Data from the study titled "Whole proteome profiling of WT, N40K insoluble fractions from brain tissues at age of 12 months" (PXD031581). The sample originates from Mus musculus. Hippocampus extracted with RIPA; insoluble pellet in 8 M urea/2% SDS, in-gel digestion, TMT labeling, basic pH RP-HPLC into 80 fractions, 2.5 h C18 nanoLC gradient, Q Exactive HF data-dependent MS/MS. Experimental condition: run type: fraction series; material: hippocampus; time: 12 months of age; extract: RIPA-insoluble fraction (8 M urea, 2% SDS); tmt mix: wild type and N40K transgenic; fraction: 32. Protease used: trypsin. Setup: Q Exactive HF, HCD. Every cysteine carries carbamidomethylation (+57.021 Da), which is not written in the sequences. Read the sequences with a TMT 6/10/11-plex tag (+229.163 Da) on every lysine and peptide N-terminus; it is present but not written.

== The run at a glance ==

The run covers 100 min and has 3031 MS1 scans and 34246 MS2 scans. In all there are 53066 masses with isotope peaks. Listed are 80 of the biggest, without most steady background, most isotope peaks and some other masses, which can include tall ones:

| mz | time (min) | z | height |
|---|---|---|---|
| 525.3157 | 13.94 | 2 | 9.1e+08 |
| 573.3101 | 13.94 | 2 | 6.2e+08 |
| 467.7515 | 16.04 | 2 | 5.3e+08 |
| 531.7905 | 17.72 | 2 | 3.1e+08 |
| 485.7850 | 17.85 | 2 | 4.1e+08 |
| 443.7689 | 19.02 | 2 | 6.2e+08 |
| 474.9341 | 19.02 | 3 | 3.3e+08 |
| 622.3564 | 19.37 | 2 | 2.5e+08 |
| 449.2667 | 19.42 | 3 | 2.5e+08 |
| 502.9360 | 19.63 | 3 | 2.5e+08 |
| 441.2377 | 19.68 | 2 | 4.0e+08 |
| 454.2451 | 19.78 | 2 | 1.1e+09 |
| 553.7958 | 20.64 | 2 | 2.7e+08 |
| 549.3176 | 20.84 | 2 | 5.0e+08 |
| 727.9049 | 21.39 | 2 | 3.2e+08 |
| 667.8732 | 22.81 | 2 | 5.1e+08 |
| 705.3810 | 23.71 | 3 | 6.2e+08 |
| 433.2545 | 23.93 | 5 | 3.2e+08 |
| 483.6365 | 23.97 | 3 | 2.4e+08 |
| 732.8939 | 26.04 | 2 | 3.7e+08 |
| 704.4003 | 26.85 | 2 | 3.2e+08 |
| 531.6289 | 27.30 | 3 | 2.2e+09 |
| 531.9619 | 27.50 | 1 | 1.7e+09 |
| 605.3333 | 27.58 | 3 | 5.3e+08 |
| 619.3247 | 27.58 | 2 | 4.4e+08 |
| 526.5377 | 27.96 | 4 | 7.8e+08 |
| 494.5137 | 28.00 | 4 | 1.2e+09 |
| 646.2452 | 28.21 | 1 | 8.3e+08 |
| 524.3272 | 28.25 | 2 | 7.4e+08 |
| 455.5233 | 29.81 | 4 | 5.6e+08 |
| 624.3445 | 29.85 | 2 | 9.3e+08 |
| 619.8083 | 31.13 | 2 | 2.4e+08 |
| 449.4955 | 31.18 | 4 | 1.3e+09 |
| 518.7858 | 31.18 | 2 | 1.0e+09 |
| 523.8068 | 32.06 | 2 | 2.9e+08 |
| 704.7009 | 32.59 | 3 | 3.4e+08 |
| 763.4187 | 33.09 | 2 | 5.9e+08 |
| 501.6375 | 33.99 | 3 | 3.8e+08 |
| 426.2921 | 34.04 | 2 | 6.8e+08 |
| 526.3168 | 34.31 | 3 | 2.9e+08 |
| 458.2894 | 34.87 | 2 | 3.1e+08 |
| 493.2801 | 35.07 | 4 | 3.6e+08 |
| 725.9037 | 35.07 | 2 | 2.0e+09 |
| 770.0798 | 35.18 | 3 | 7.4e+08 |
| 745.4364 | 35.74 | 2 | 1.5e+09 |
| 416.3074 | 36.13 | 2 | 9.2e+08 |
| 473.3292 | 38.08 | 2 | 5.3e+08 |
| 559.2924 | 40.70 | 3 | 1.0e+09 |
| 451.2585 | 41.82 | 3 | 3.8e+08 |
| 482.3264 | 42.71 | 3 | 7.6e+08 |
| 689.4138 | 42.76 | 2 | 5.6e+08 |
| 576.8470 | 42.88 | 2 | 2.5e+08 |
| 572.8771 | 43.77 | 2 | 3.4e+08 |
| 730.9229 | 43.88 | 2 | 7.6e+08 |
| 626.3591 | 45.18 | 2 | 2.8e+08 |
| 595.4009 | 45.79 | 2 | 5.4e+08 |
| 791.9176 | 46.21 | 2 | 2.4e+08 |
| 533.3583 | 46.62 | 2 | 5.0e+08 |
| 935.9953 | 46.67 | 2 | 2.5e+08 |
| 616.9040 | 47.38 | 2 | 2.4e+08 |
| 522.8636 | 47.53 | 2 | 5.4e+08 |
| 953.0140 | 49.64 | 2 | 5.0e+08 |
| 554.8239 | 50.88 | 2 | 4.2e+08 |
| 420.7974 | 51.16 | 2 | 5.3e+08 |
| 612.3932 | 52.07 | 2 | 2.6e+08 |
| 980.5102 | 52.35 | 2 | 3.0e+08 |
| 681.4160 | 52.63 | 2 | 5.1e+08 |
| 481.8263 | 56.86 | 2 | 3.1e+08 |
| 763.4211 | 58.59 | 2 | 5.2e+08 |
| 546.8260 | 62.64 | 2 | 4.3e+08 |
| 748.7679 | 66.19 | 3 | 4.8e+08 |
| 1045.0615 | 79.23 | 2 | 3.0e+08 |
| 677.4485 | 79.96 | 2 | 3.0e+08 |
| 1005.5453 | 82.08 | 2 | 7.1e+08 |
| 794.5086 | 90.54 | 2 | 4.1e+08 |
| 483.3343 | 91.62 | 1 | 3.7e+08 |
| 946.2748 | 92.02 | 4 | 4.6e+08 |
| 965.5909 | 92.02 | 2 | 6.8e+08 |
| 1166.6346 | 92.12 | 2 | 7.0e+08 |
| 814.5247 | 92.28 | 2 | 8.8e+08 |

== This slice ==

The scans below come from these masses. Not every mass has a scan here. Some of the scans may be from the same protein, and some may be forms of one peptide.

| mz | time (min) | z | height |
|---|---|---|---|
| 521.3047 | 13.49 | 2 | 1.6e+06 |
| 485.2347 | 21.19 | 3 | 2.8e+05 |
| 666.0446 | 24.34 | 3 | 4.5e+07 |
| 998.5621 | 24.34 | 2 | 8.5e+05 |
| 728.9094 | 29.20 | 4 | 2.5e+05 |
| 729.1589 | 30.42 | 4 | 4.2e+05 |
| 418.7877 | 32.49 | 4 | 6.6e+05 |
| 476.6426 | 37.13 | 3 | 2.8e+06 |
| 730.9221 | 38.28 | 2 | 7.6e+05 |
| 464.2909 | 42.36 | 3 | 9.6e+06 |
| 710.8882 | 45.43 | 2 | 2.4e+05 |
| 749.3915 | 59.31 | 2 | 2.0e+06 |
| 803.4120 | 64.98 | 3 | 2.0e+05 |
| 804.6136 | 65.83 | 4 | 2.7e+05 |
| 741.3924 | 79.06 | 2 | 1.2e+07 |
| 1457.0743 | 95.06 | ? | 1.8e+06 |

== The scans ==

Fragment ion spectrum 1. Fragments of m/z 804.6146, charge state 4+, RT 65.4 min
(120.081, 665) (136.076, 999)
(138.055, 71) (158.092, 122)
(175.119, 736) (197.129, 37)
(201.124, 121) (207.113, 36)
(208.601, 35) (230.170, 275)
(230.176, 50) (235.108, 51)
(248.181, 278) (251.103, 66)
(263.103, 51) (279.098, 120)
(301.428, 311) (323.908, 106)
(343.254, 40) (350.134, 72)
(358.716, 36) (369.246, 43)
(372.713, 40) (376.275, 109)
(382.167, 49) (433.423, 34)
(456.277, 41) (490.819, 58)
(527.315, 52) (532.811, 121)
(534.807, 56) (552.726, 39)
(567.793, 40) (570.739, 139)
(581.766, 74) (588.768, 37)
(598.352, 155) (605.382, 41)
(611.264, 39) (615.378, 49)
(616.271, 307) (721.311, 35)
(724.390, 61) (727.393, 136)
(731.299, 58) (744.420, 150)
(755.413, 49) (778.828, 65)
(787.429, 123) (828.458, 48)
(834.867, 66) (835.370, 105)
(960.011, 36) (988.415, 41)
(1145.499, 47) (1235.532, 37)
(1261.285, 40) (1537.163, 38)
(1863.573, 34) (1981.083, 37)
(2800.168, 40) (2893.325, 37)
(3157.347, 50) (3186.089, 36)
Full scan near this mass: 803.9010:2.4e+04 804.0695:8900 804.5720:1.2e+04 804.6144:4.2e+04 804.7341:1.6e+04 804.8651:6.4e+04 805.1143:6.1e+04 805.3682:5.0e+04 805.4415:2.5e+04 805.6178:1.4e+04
Candidate sequences:
1) RSAAEM[Oxidation]YGSSFDLDYDFQRDYYDR: very likely
Source protein: Isoform C1 of Heterogeneous nuclear ribonucleoproteins C1/C2 (Hnrnpc, Q9Z204-2)
Labelled peaks: immonium F 120.081 | immonium Y 136.076 | y1-NH3+ 158.092 | y1+ 175.119 | internal-SF-CO 207.113 | whole tag 230.170 | internal-SF 235.108 | internal-DY-CO 251.103 | internal-FD 263.103 | internal-DY 279.098 | internal-SFD 350.134 | b5++ 372.713 | b2-NH3+ 456.277 | b3-NH3+ 527.315 | y8++ 581.766 | b4-NH3+ 598.352 | b4+ 615.378 | y4+ 616.271 | y17+++ 721.311 | b5-NH3+ 727.393 | y5+ 731.299 | b5+ 744.420 | y12++ 834.867 | y12++ iso1 835.370 | y8-NH3+ 1145.499

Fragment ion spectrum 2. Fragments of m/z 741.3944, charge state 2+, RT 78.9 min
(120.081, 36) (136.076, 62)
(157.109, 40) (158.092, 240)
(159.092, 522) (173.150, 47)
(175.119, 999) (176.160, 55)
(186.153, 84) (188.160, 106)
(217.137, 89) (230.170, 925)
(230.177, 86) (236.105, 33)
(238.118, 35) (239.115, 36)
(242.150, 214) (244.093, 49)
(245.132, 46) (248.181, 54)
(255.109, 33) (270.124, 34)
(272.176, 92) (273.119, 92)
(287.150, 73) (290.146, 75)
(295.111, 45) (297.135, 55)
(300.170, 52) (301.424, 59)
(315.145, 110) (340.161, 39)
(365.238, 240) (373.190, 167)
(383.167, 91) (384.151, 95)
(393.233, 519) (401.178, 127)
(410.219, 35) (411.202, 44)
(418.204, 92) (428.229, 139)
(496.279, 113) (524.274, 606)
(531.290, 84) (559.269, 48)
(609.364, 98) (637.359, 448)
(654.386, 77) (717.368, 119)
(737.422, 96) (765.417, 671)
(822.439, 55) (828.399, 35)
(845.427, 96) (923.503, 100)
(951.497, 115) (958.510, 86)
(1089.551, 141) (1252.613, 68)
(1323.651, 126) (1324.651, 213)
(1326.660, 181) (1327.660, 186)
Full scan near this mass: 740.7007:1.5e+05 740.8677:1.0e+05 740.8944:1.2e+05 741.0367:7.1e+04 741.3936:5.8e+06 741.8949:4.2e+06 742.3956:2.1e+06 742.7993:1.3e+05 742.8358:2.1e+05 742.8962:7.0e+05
Candidate sequences:
1) YMIQWIQDR: near certain
Source protein: Glycerophosphocholine cholinephosphodiesterase ENPP6 (Enpp6, Q8BGN3)
Labelled peaks: immonium Y 136.076 | y1-H2O+ 157.109 | y1-NH3+ 158.092 | immonium W 159.092 | y1+ 175.119 | internal-MI-CO 217.137 | whole tag 230.170 | internal-IQ 242.150 | internal-QD 244.093 | internal-MI 245.132 | internal-WI-CO 272.176 | y2-NH3+ 273.119 | internal-QW-CO 287.150 | y2+ 290.146 | internal-WI 300.170 | internal-QW 315.145 | a1+ 365.238 | internal-MIQ 373.190 | b1+ 393.233 | y3-NH3+ 401.178 | y3+ 418.204 | internal-IQW 428.229 | a2+ 496.279 | b2+ 524.274 | y4+ 531.290 | internal-MIQW 559.269 | a3+ 609.364 | b3+ 637.359 | y5+ 717.368 | a4+ 737.422 | b4+ 765.417 | y6-NH3+ 828.399 | y6+ 845.427 | a5+ 923.503 | b5+ 951.497 | y7+ 958.510 | y8+ 1089.551

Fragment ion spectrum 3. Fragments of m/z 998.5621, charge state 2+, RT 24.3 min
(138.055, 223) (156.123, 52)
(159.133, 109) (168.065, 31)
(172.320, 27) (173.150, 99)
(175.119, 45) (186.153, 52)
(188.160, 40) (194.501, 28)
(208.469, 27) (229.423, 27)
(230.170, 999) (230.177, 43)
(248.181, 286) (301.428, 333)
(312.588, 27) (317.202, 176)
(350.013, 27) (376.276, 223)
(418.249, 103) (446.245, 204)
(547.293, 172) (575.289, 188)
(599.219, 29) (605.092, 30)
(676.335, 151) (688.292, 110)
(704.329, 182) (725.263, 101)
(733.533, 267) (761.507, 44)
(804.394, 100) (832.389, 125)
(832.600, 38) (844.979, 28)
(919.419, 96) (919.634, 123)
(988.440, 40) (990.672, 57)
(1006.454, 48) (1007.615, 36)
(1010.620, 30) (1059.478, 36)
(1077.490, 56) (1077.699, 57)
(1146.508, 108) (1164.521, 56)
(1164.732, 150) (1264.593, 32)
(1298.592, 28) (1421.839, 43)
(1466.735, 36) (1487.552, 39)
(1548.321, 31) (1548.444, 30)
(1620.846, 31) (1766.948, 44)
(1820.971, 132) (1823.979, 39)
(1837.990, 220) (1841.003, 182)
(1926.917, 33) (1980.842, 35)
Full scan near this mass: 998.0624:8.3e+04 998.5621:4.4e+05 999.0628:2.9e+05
Candidate sequences:
1) SEEEQSSASVKK: near certain
Source protein: Isoform C1 of Heterogeneous nuclear ribonucleoproteins C1/C2 (Hnrnpc, Q9Z204-2) (or a close relative)
Labelled peaks: whole tag 230.170 | b1+ 317.202 | y1+ 376.276 | a2+ 418.249 | b2+ 446.245 | a3+ 547.293 | b3+ 575.289 | a4+ 676.335 | b4+ 704.329 | y2+ 733.533 | a5+ 804.394 | b5+ 832.389 | y3+ 832.600 | b6+ 919.419 | y4+ 919.634 | b7-H2O+ 988.440 | y5+ 990.672 | b7+ 1006.454 | b8-H2O+ 1059.478 | b8+ 1077.490 | y6+ 1077.699 | b9-H2O+ 1146.508 | b9+ 1164.521 | y7+ 1164.732 | y9+ 1421.839 | b11+ 1620.846

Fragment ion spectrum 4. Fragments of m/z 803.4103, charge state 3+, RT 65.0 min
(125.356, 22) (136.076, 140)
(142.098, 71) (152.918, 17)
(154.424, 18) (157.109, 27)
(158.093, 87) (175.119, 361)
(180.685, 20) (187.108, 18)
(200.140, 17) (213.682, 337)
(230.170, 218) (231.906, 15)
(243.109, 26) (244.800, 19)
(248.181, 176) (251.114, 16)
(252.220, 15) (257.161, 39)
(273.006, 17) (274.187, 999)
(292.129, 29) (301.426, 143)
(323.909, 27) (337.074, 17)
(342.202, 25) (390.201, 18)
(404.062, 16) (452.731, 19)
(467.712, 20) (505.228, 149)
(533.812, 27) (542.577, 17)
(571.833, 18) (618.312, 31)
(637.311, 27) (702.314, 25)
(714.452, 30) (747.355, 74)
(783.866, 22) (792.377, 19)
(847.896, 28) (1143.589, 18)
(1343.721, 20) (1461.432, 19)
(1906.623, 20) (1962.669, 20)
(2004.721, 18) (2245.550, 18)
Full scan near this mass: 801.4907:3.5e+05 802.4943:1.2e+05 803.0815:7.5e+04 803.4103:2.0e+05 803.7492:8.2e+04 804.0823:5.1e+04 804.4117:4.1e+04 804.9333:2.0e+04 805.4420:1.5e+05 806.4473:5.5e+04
Candidate sequences:
1) CDLERQNQEYQ[Deamidated]VLLDVR: long shot
2) CDLERQ[Deamidated]NQEYQVLLDVR: long shot
3) CDLERQN[Deamidated]QEYQVLLDVR: long shot
4) CDLERQNQ[Deamidated]EYQVLLDVR: long shot
The fragments leave the site open.
Labelled peaks, taking the likeliest candidate: immonium Y 136.076 | y1-H2O+ 157.109 | y1-NH3+ 158.093 | y1+ 175.119 | whole tag 230.170 | internal-QN 243.109 | y2-NH3+ 257.161 | y2+ 274.187 | internal-Q[Deamidated]VL 342.202 | b1+ 390.201 | b2+ 505.228 | b3+ 618.312 | b8++ 637.311 | y6+ 714.452 | b4+ 747.355

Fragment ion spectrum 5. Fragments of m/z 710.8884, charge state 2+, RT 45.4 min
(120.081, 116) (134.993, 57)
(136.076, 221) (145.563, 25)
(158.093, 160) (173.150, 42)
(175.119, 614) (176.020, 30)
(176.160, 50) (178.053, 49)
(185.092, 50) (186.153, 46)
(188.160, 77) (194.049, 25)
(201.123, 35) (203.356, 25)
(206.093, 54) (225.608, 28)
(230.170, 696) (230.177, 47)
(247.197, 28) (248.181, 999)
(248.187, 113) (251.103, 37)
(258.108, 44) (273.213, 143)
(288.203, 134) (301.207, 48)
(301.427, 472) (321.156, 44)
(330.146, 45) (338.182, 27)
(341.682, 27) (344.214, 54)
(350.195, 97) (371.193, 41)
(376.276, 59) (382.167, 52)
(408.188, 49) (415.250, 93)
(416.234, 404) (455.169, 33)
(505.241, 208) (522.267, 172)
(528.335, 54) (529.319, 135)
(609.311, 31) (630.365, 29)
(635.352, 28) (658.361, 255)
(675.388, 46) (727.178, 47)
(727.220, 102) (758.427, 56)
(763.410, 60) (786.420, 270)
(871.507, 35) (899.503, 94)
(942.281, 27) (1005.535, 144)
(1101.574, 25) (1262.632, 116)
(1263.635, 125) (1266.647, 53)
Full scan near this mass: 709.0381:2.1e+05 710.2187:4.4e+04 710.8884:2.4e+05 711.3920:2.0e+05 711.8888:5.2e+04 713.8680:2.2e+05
Candidate sequences:
1) ADIEQLPSYR: near certain
Source protein: E3 ubiquitin-protein ligase RNF38 (Rnf38, Q8BI21) (or a close relative)
Labelled peaks: immonium Y 136.076 | y1-NH3+ 158.093 | y1+ 175.119 | internal-PS 185.092 | whole tag 230.170 | internal-SY 251.103 | internal-EQ 258.108 | a1+ 273.213 | b1+ 301.207 | y2-NH3+ 321.156 | y2+ 338.182 | internal-IEQ 371.193 | y3-NH3+ 408.188 | b2+ 416.234 | y4-NH3+ 505.241 | y4+ 522.267 | b3+ 529.319 | a4+ 630.365 | y5+ 635.352 | b4+ 658.361 | a5+ 758.427 | y6+ 763.410 | b5+ 786.420 | a6+ 871.507 | b6+ 899.503 | y8+ 1005.535

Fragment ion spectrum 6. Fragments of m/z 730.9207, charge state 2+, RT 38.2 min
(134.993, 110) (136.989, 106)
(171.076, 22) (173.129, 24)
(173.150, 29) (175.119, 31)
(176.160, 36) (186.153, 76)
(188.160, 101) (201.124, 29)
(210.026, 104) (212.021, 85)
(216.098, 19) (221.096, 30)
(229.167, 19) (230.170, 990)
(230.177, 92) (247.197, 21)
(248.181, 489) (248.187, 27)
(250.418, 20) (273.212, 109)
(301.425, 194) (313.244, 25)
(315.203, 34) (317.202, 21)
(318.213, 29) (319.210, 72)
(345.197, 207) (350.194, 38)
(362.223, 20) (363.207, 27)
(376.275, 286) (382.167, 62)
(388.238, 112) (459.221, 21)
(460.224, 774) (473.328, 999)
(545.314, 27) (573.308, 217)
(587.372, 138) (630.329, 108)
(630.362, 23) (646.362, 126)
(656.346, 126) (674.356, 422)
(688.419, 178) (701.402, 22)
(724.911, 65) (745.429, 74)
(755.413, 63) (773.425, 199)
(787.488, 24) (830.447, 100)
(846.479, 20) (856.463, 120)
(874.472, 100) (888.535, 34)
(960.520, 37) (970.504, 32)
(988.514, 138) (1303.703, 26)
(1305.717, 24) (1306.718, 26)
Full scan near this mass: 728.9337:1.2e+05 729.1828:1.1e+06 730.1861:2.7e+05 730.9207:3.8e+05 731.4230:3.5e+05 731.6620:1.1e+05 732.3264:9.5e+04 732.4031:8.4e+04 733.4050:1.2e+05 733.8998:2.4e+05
Candidate sequences:
1) DDLTVTNPK: near certain
Source protein: Alpha-enolase (Eno1, P17182) (or a close relative)
Labelled peaks: internal-TV-CO 173.129 | internal-TV 201.124 | internal-TN 216.098 | whole tag 230.170 | a1+ 317.202 | b1+ 345.197 | y1+ 376.275 | b2+ 460.224 | y2+ 473.328 | a3+ 545.314 | b3+ 573.308 | y3+ 587.372 | a4+ 646.362 | b4-H2O+ 656.346 | b4+ 674.356 | y4+ 688.419 | a5+ 745.429 | b5-H2O+ 755.413 | b5+ 773.425 | y5+ 787.488 | a6+ 846.479 | b6-H2O+ 856.463 | b6+ 874.472 | y6+ 888.535 | a7+ 960.520 | b7-H2O+ 970.504 | b7+ 988.514

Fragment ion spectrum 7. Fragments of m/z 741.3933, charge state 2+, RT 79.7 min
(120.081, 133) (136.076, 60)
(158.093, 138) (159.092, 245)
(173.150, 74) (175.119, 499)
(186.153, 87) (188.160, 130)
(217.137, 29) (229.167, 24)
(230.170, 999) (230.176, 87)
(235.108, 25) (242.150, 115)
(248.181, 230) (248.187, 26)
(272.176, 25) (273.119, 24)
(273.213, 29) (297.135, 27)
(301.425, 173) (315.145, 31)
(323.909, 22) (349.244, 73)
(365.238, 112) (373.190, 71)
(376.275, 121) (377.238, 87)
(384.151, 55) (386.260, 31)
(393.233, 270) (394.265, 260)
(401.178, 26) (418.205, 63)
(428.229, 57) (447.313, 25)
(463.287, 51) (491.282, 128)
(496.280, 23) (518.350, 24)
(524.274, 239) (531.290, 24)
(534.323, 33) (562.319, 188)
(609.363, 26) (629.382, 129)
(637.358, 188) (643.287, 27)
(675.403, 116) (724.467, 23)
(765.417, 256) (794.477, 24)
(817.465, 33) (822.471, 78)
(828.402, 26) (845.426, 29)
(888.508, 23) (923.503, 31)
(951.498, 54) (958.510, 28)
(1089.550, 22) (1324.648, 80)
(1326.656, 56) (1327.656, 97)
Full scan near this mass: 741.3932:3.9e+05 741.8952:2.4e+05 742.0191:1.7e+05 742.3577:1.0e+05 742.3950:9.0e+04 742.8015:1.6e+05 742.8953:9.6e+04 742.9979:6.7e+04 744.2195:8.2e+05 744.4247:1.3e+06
Same precursor as scan 2. Shared peaks include scan 2's b4+, b5+, y1+, y3+, y4+, y6+, y7+ and y8+.
Candidate sequences:
1) YMIQWIQDR: near certain
Source protein: Glycerophosphocholine cholinephosphodiesterase ENPP6 (Enpp6, Q8BGN3)
Labelled peaks: immonium Y 136.076 | y1-NH3+ 158.093 | immonium W 159.092 | y1+ 175.119 | whole tag 230.170 | y2-NH3+ 273.119 | a1+ 365.238 | internal-MIQ 373.190 | b1+ 393.233 | y3-NH3+ 401.178 | y3+ 418.205 | internal-IQW 428.229 | a2+ 496.280 | b2+ 524.274 | y4+ 531.290 | a3+ 609.363 | b3+ 637.358 | b4+ 765.417 | y6-NH3+ 828.402 | y6+ 845.426 | a5+ 923.503 | b5+ 951.498 | y7+ 958.510 | y8+ 1089.550

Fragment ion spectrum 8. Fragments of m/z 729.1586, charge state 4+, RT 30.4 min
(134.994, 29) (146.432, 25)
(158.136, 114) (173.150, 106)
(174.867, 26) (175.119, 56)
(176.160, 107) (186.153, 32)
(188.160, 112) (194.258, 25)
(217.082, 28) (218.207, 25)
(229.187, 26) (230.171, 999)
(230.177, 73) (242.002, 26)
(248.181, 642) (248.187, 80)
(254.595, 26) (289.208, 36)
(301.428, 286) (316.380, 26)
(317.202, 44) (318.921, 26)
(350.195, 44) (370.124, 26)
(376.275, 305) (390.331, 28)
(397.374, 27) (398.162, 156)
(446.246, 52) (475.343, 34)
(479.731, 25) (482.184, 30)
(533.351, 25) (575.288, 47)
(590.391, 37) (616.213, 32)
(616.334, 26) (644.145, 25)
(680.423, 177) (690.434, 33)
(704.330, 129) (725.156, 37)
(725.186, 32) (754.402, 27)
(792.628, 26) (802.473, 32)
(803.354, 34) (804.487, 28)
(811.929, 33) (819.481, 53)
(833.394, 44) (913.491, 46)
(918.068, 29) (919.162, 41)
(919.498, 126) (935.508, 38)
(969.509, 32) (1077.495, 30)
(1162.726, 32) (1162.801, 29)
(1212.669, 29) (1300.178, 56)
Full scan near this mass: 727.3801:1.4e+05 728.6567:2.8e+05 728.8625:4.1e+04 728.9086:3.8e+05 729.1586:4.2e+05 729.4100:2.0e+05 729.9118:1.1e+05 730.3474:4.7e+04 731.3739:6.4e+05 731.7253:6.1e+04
Candidate sequences:
1) SEEEQSSASVKKDETNVK picked at isotope +2: near certain
Source protein: Isoform C1 of Heterogeneous nuclear ribonucleoproteins C1/C2 (Hnrnpc, Q9Z204-2) (or a close relative)
Labelled peaks: whole tag 230.171 | a1+ 289.208 | b1+ 317.202 | y1+ 376.275 | b2+ 446.246 | y2+ 475.343 | b3+ 575.288 | y4+ 690.434 | b4+ 704.330 | y5+ 819.481 | y10++ 918.068 | b8+ 1077.495

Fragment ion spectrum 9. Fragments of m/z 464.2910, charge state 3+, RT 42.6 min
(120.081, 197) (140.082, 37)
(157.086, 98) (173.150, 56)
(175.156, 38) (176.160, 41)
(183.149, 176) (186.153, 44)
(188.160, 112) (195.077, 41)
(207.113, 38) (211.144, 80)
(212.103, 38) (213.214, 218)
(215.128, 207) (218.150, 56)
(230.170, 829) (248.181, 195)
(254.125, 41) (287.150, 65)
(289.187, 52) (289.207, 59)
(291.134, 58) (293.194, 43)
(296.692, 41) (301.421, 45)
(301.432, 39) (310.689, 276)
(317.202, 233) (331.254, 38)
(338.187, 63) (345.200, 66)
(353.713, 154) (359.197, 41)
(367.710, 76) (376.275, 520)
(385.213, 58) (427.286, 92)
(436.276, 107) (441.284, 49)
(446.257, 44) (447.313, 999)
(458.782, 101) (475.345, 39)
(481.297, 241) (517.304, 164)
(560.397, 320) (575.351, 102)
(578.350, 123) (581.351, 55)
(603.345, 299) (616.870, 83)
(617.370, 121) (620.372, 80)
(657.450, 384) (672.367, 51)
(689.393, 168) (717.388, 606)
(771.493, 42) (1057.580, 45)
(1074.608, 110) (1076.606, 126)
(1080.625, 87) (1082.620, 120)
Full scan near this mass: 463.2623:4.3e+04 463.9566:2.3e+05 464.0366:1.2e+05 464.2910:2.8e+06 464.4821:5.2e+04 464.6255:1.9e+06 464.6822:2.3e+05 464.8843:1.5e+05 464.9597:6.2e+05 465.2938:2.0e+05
Candidate sequences:
1) SFRNPLAK: near certain
Source protein: Alpha-enolase (Eno1, P17182)
Labelled peaks: immonium F 120.081 | internal-PL-CO 183.149 | internal-PL 211.144 | internal-NP 212.103 | whole tag 230.170 | a1+ 289.207 | b3++ 310.689 | b1+ 317.202 | b4-NH3++ 359.197 | b4++ 367.710 | y1+ 376.275 | a2+ 436.276 | b2-H2O+ 446.257 | y2+ 447.313 | y3+ 560.397 | b3-NH3+ 603.345 | b3+ 620.372 | y4+ 657.450 | b4-NH3+ 717.388 | y5+ 771.493

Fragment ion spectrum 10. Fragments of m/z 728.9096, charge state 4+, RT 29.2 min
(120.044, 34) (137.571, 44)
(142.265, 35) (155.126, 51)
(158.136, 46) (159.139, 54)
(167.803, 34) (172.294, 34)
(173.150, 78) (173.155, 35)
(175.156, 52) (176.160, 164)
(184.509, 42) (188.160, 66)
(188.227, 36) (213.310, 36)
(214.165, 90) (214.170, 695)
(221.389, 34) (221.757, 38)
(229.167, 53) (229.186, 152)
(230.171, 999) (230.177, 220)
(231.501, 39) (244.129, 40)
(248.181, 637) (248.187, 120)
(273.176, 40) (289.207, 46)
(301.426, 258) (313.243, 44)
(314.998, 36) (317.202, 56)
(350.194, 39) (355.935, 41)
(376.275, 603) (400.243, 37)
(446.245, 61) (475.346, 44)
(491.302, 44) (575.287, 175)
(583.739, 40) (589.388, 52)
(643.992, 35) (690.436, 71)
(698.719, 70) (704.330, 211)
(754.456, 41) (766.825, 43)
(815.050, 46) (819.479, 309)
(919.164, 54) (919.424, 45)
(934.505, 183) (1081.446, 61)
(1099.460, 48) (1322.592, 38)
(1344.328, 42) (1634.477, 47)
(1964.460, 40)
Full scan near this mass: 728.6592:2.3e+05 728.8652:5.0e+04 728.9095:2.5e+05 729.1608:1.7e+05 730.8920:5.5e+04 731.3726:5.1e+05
Candidate sequences:
1) SEEEQSSASVKKDETNVK picked at isotope +1: near certain
Source protein: Isoform C1 of Heterogeneous nuclear ribonucleoproteins C1/C2 (Hnrnpc, Q9Z204-2) (or a close relative)
Labelled peaks: whole tag 230.171 | a1+ 289.207 | b1+ 317.202 | y1+ 376.275 | b2+ 446.245 | y2+ 475.346 | b3+ 575.287 | y3+ 589.388 | y4+ 690.436 | b4+ 704.330 | y5+ 819.479 | b6+ 919.424 | y6+ 934.505

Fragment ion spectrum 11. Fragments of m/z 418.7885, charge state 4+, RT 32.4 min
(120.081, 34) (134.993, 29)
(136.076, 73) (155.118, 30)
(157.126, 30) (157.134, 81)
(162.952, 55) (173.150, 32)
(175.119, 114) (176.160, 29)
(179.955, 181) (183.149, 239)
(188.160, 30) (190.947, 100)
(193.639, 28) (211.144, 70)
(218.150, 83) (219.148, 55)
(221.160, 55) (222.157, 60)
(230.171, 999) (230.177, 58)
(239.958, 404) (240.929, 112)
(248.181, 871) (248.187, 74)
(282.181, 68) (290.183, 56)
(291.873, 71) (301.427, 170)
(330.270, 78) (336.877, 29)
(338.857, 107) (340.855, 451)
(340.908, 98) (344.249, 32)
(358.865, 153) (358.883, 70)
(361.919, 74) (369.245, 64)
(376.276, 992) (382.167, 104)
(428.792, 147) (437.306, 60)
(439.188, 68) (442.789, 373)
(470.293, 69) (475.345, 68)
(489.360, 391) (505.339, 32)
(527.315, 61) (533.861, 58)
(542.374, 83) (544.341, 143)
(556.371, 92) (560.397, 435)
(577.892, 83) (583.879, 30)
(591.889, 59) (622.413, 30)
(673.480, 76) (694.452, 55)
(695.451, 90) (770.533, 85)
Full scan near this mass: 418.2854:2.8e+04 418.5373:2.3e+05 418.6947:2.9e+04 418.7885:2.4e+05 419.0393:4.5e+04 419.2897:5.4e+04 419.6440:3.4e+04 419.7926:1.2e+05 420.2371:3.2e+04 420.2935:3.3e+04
Candidate sequences:
1) RTGKPIAIK picked at isotope +1: near certain
Source protein: Cold shock domain-containing protein E1 (Csde1, Q91W50)
Labelled peaks: b1++ 193.639 | whole tag 230.171 | internal-PIA 282.181 | y1+ 376.276 | b4-NH3++ 442.789 | b2-NH3+ 470.293 | y2+ 489.360 | b3-NH3+ 527.315 | b3+ 544.341 | b6++ 556.371 | y3+ 560.397 | b7++ 591.889 | y4+ 673.480 | y5+ 770.533

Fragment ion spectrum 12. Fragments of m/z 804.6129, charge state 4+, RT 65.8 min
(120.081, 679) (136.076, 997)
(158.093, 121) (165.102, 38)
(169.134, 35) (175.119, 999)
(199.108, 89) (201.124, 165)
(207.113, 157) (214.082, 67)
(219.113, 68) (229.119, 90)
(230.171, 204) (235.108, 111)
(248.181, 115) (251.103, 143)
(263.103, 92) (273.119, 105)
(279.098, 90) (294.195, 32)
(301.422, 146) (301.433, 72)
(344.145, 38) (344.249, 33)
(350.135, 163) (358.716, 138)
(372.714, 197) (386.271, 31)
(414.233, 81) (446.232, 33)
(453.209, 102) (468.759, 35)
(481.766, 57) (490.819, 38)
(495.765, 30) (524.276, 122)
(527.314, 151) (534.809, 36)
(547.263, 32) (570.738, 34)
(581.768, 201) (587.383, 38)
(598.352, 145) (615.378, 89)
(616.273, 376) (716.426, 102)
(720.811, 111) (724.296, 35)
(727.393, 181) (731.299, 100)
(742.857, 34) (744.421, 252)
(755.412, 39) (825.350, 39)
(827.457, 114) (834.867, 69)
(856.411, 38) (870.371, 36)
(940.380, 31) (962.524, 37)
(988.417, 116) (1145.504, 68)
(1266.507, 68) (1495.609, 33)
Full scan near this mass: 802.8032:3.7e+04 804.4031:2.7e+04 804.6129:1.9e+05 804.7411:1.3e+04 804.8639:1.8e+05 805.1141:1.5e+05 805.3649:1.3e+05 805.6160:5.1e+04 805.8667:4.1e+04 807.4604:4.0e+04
Same precursor as scan 1 and at about the same time. The peaks in common include scan 1's b4+, b5+, b5++, y1+, y4+, y5+, y8++ and y12++.
Candidate sequences:
1) RSAAEM[Oxidation]YGSSFDLDYDFQRDYYDR: very likely
Source protein: Isoform C1 of Heterogeneous nuclear ribonucleoproteins C1/C2 (Hnrnpc, Q9Z204-2)
Labelled peaks: immonium F 120.081 | immonium Y 136.076 | y1-NH3+ 158.093 | y1+ 175.119 | internal-DL-CO 201.124 | internal-SF-CO 207.113 | internal-DL 229.119 | whole tag 230.171 | internal-SF 235.108 | internal-DY-CO 251.103 | internal-FD 263.103 | y2-NH3+ 273.119 | internal-DY 279.098 | internal-DLD 344.145 | internal-SFD 350.135 | b5++ 372.714 | b1+ 386.271 | b6++ 446.232 | y3+ 453.209 | b3-NH3+ 527.314 | b8-H2O++ 547.263 | y8++ 581.768 | a4+ 587.383 | b4-NH3+ 598.352 | b4+ 615.378 | y4+ 616.273 | a5+ 716.426 | y10++ 720.811 | b5-NH3+ 727.393 | y5+ 731.299 | b5+ 744.421 | b6-CH4SO+ 827.457 | y12++ 834.867 | y6-NH3+ 870.371 | y8-NH3+ 1145.504

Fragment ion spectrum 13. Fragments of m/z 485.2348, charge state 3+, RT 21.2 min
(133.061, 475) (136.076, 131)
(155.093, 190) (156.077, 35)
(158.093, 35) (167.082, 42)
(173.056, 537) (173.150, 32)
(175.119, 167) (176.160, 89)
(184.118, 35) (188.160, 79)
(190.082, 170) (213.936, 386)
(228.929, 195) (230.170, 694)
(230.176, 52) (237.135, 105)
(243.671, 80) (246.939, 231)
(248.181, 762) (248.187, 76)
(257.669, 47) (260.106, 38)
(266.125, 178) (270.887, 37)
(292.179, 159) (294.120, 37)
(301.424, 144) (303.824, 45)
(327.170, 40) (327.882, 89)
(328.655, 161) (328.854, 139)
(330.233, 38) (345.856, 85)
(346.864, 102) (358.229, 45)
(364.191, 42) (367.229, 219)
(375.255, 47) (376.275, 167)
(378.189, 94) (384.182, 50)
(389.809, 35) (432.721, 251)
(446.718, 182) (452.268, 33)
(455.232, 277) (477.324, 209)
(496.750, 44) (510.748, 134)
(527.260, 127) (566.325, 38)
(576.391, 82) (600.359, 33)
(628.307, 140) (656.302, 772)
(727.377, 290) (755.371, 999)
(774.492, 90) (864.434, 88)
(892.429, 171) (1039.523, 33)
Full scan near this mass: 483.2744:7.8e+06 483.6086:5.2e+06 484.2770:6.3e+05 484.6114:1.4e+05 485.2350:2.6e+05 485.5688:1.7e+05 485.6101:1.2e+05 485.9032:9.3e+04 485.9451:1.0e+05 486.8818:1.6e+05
Candidate sequences:
1) HCEVHQMIGN: near certain
Source protein: Glycerophosphocholine cholinephosphodiesterase ENPP6 (Enpp6, Q8BGN3)
Labelled peaks: y1+ 133.061 | y2-NH3+ 173.056 | b1++ 184.118 | y2+ 190.082 | whole tag 230.170 | b3++ 328.655 | b1+ 367.229 | b4++ 378.189 | b5++ 446.718 | b6++ 510.748 | b2+ 527.260 | a3+ 628.307 | b3+ 656.302 | a4+ 727.377 | b4+ 755.371 | a5+ 864.434 | b5+ 892.429

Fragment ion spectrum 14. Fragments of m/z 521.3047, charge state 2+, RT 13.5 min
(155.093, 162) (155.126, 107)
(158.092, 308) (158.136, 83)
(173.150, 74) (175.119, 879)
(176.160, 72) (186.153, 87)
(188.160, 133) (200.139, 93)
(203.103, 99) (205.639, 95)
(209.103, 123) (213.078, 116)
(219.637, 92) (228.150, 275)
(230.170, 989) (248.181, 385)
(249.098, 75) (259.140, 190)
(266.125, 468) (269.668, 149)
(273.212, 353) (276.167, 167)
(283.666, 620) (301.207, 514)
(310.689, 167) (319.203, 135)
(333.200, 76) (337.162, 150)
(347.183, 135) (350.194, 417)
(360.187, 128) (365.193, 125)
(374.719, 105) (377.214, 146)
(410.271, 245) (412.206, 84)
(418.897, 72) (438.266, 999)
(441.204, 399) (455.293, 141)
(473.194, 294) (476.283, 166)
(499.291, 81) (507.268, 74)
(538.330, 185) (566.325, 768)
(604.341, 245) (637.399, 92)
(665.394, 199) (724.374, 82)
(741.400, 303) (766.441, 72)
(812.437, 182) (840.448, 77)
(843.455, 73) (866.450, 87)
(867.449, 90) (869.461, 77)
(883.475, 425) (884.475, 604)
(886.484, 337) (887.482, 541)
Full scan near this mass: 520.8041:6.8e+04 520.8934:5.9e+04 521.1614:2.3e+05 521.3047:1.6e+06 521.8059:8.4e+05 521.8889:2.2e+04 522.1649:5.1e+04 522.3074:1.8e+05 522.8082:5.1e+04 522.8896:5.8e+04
Candidate sequences:
1) AHQVTTR: near certain
Source protein: Dynamin-like GTPase OPA1, mitochondrial (Opa1, P58281)
Labelled peaks: y1-NH3+ 158.092 | y1+ 175.119 | internal-TT 203.103 | whole tag 230.170 | y2-NH3+ 259.140 | internal-HQ 266.125 | a1+ 273.212 | y2+ 276.167 | b1+ 301.207 | b4++ 333.200 | y3-NH3+ 360.187 | internal-HQV 365.193 | b5-H2O++ 374.719 | y3+ 377.214 | a2+ 410.271 | b2+ 438.266 | y4+ 476.283 | a3+ 538.330 | b3+ 566.325 | y5+ 604.341 | a4+ 637.399 | b4+ 665.394 | y6-NH3+ 724.374 | y6+ 741.400 | b5+ 766.441

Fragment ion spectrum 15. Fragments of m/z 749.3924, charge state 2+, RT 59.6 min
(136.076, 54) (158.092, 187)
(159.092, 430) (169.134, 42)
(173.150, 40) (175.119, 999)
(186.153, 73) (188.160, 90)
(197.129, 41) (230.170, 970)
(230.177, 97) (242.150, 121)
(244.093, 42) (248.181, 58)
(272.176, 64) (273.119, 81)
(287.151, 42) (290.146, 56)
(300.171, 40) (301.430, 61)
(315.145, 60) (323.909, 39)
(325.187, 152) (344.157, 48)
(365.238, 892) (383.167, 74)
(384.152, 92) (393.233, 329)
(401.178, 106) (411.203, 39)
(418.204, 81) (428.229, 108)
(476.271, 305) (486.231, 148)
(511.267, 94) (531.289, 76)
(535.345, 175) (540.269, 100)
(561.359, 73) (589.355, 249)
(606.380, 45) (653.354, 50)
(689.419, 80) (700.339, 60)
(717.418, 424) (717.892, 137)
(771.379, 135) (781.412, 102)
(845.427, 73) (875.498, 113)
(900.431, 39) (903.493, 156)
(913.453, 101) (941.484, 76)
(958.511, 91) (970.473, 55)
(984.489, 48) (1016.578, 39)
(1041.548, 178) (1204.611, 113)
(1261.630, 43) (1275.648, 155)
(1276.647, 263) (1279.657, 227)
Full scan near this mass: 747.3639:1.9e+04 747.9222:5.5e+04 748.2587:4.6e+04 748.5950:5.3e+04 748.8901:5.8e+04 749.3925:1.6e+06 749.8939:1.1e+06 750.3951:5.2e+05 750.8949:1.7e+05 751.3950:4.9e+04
Against scan 2, the neutral mass is about 16.00 Da heavier. The peaks in common include scan 2's b1+, y1+, y2+, y3+, y4+, y6+ and y7+. Shifted by that mass: scan 2's b2+ to 540.269, b3+ to 653.354, b4+ to 781.412.
Candidate sequences:
1) YM[Oxidation]IQWIQDR: near certain
Source protein: Glycerophosphocholine cholinephosphodiesterase ENPP6 (Enpp6, Q8BGN3)
Labelled peaks: immonium Y 136.076 | y1-NH3+ 158.092 | immonium W 159.092 | y1+ 175.119 | whole tag 230.170 | y2-NH3+ 273.119 | y2+ 290.146 | a1+ 365.238 | b1+ 393.233 | y3-NH3+ 401.178 | y3+ 418.204 | internal-IQW 428.229 | b2-CH4SO+ 476.271 | y4+ 531.289 | b2+ 540.269 | b3-CH4SO+ 589.355 | b3+ 653.354 | y5-NH3+ 700.339 | b4-CH4SO+ 717.418 | b4+ 781.412 | y6+ 845.427 | b5-CH4SO+ 903.493 | y7-NH3+ 941.484 | y7+ 958.511 | b6-CH4SO+ 1016.578 | y8-CH4SO+ 1041.548

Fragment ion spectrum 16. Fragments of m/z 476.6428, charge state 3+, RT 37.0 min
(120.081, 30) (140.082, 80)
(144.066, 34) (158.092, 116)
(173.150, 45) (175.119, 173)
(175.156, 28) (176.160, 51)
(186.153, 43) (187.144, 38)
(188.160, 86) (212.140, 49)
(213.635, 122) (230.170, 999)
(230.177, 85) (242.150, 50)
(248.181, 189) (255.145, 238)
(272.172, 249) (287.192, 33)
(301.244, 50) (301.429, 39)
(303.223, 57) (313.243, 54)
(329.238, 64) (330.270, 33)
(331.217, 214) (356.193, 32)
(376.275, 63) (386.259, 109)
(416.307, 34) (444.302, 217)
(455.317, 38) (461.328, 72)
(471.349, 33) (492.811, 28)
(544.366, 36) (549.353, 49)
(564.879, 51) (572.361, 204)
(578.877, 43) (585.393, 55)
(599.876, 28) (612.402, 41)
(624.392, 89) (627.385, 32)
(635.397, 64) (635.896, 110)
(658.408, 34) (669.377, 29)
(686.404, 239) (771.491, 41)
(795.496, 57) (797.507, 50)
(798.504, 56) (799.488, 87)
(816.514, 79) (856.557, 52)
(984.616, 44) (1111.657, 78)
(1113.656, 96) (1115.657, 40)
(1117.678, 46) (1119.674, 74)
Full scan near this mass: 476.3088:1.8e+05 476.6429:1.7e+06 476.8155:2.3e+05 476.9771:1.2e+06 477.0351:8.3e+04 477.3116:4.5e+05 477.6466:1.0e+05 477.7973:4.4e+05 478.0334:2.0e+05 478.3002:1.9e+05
Candidate sequences:
1) TLQNLKPR: near certain
Source protein: F-box only protein 41 (Fbxo41, Q6NS60)
Labelled peaks: y1-NH3+ 158.092 | y1+ 175.119 | whole tag 230.170 | y2-NH3+ 255.145 | y2+ 272.172 | a1+ 303.223 | b1+ 331.217 | internal-LQN 356.193 | a2+ 416.307 | b2+ 444.302 | y6++ 492.811 | a3+ 544.366 | y7++ 549.353 | b3+ 572.361 | b6++ 578.877 | internal-NLK 585.393 | y3-NH3+ 612.402 | a4+ 658.408 | b4-NH3+ 669.377 | b4+ 686.404 | a5+ 771.491 | b5+ 799.488 | y5+ 856.557 | y6+ 984.616

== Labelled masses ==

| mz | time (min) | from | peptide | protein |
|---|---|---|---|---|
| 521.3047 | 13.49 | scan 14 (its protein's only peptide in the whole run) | AHQVTTR | Opa1 (rests on one peptide) |
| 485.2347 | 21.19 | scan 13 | HCEVHQMIGN | Enpp6 |
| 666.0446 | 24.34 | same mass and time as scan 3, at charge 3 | SEEEQSSASVKK | Hnrnpc (or a close relative) |
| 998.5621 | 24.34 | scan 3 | SEEEQSSASVKK | Hnrnpc (or a close relative) |
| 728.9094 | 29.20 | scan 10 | SEEEQSSASVKKDETNVK picked at isotope +1 | Hnrnpc (or a close relative) |
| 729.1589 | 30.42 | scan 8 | SEEEQSSASVKKDETNVK picked at isotope +2 | Hnrnpc (or a close relative) |
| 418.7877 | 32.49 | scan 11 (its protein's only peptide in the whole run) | RTGKPIAIK picked at isotope +1 | Csde1 (rests on one peptide) |
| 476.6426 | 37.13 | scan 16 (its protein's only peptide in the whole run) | TLQNLKPR | Fbxo41 (rests on one peptide) |
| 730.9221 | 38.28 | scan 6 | DDLTVTNPK | Eno1 (or a close relative) |
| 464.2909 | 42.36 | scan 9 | SFRNPLAK | Eno1 |
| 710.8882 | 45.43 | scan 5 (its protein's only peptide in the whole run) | ADIEQLPSYR | Rnf38 (or a close relative) (rests on one peptide) |
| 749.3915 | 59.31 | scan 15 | YM[Oxidation]IQWIQDR | Enpp6 |
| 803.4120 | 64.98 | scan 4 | CDLERQNQEYQ[Deamidated]VLLDVR (site uncertain) | - |
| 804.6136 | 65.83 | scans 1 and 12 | RSAAEM[Oxidation]YGSSFDLDYDFQRDYYDR | Hnrnpc |
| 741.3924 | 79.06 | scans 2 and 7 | YMIQWIQDR | Enpp6 |
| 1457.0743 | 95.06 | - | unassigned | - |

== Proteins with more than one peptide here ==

- Scans 1, 3, 8, 10 and 12: 3 peptides of Isoform C1 of Heterogeneous nuclear ribonucleoproteins C1/C2 (Hnrnpc, Q9Z204-2). These scans cover residues 99-122 and 228-245 of its 300 residues. 2 of the peptides could also come from a close relative.
- Scans 2, 7, 13 and 15: 2 peptides of Glycerophosphocholine cholinephosphodiesterase ENPP6 (Enpp6, Q8BGN3). These scans cover residues 83-92 and 219-227 of its 440 residues.
- Scans 6 and 9: 2 peptides of Alpha-enolase (Eno1, P17182). These scans cover residues 318-326 and 427-434 of its 434 residues. 1 of the peptides could also come from a close relative.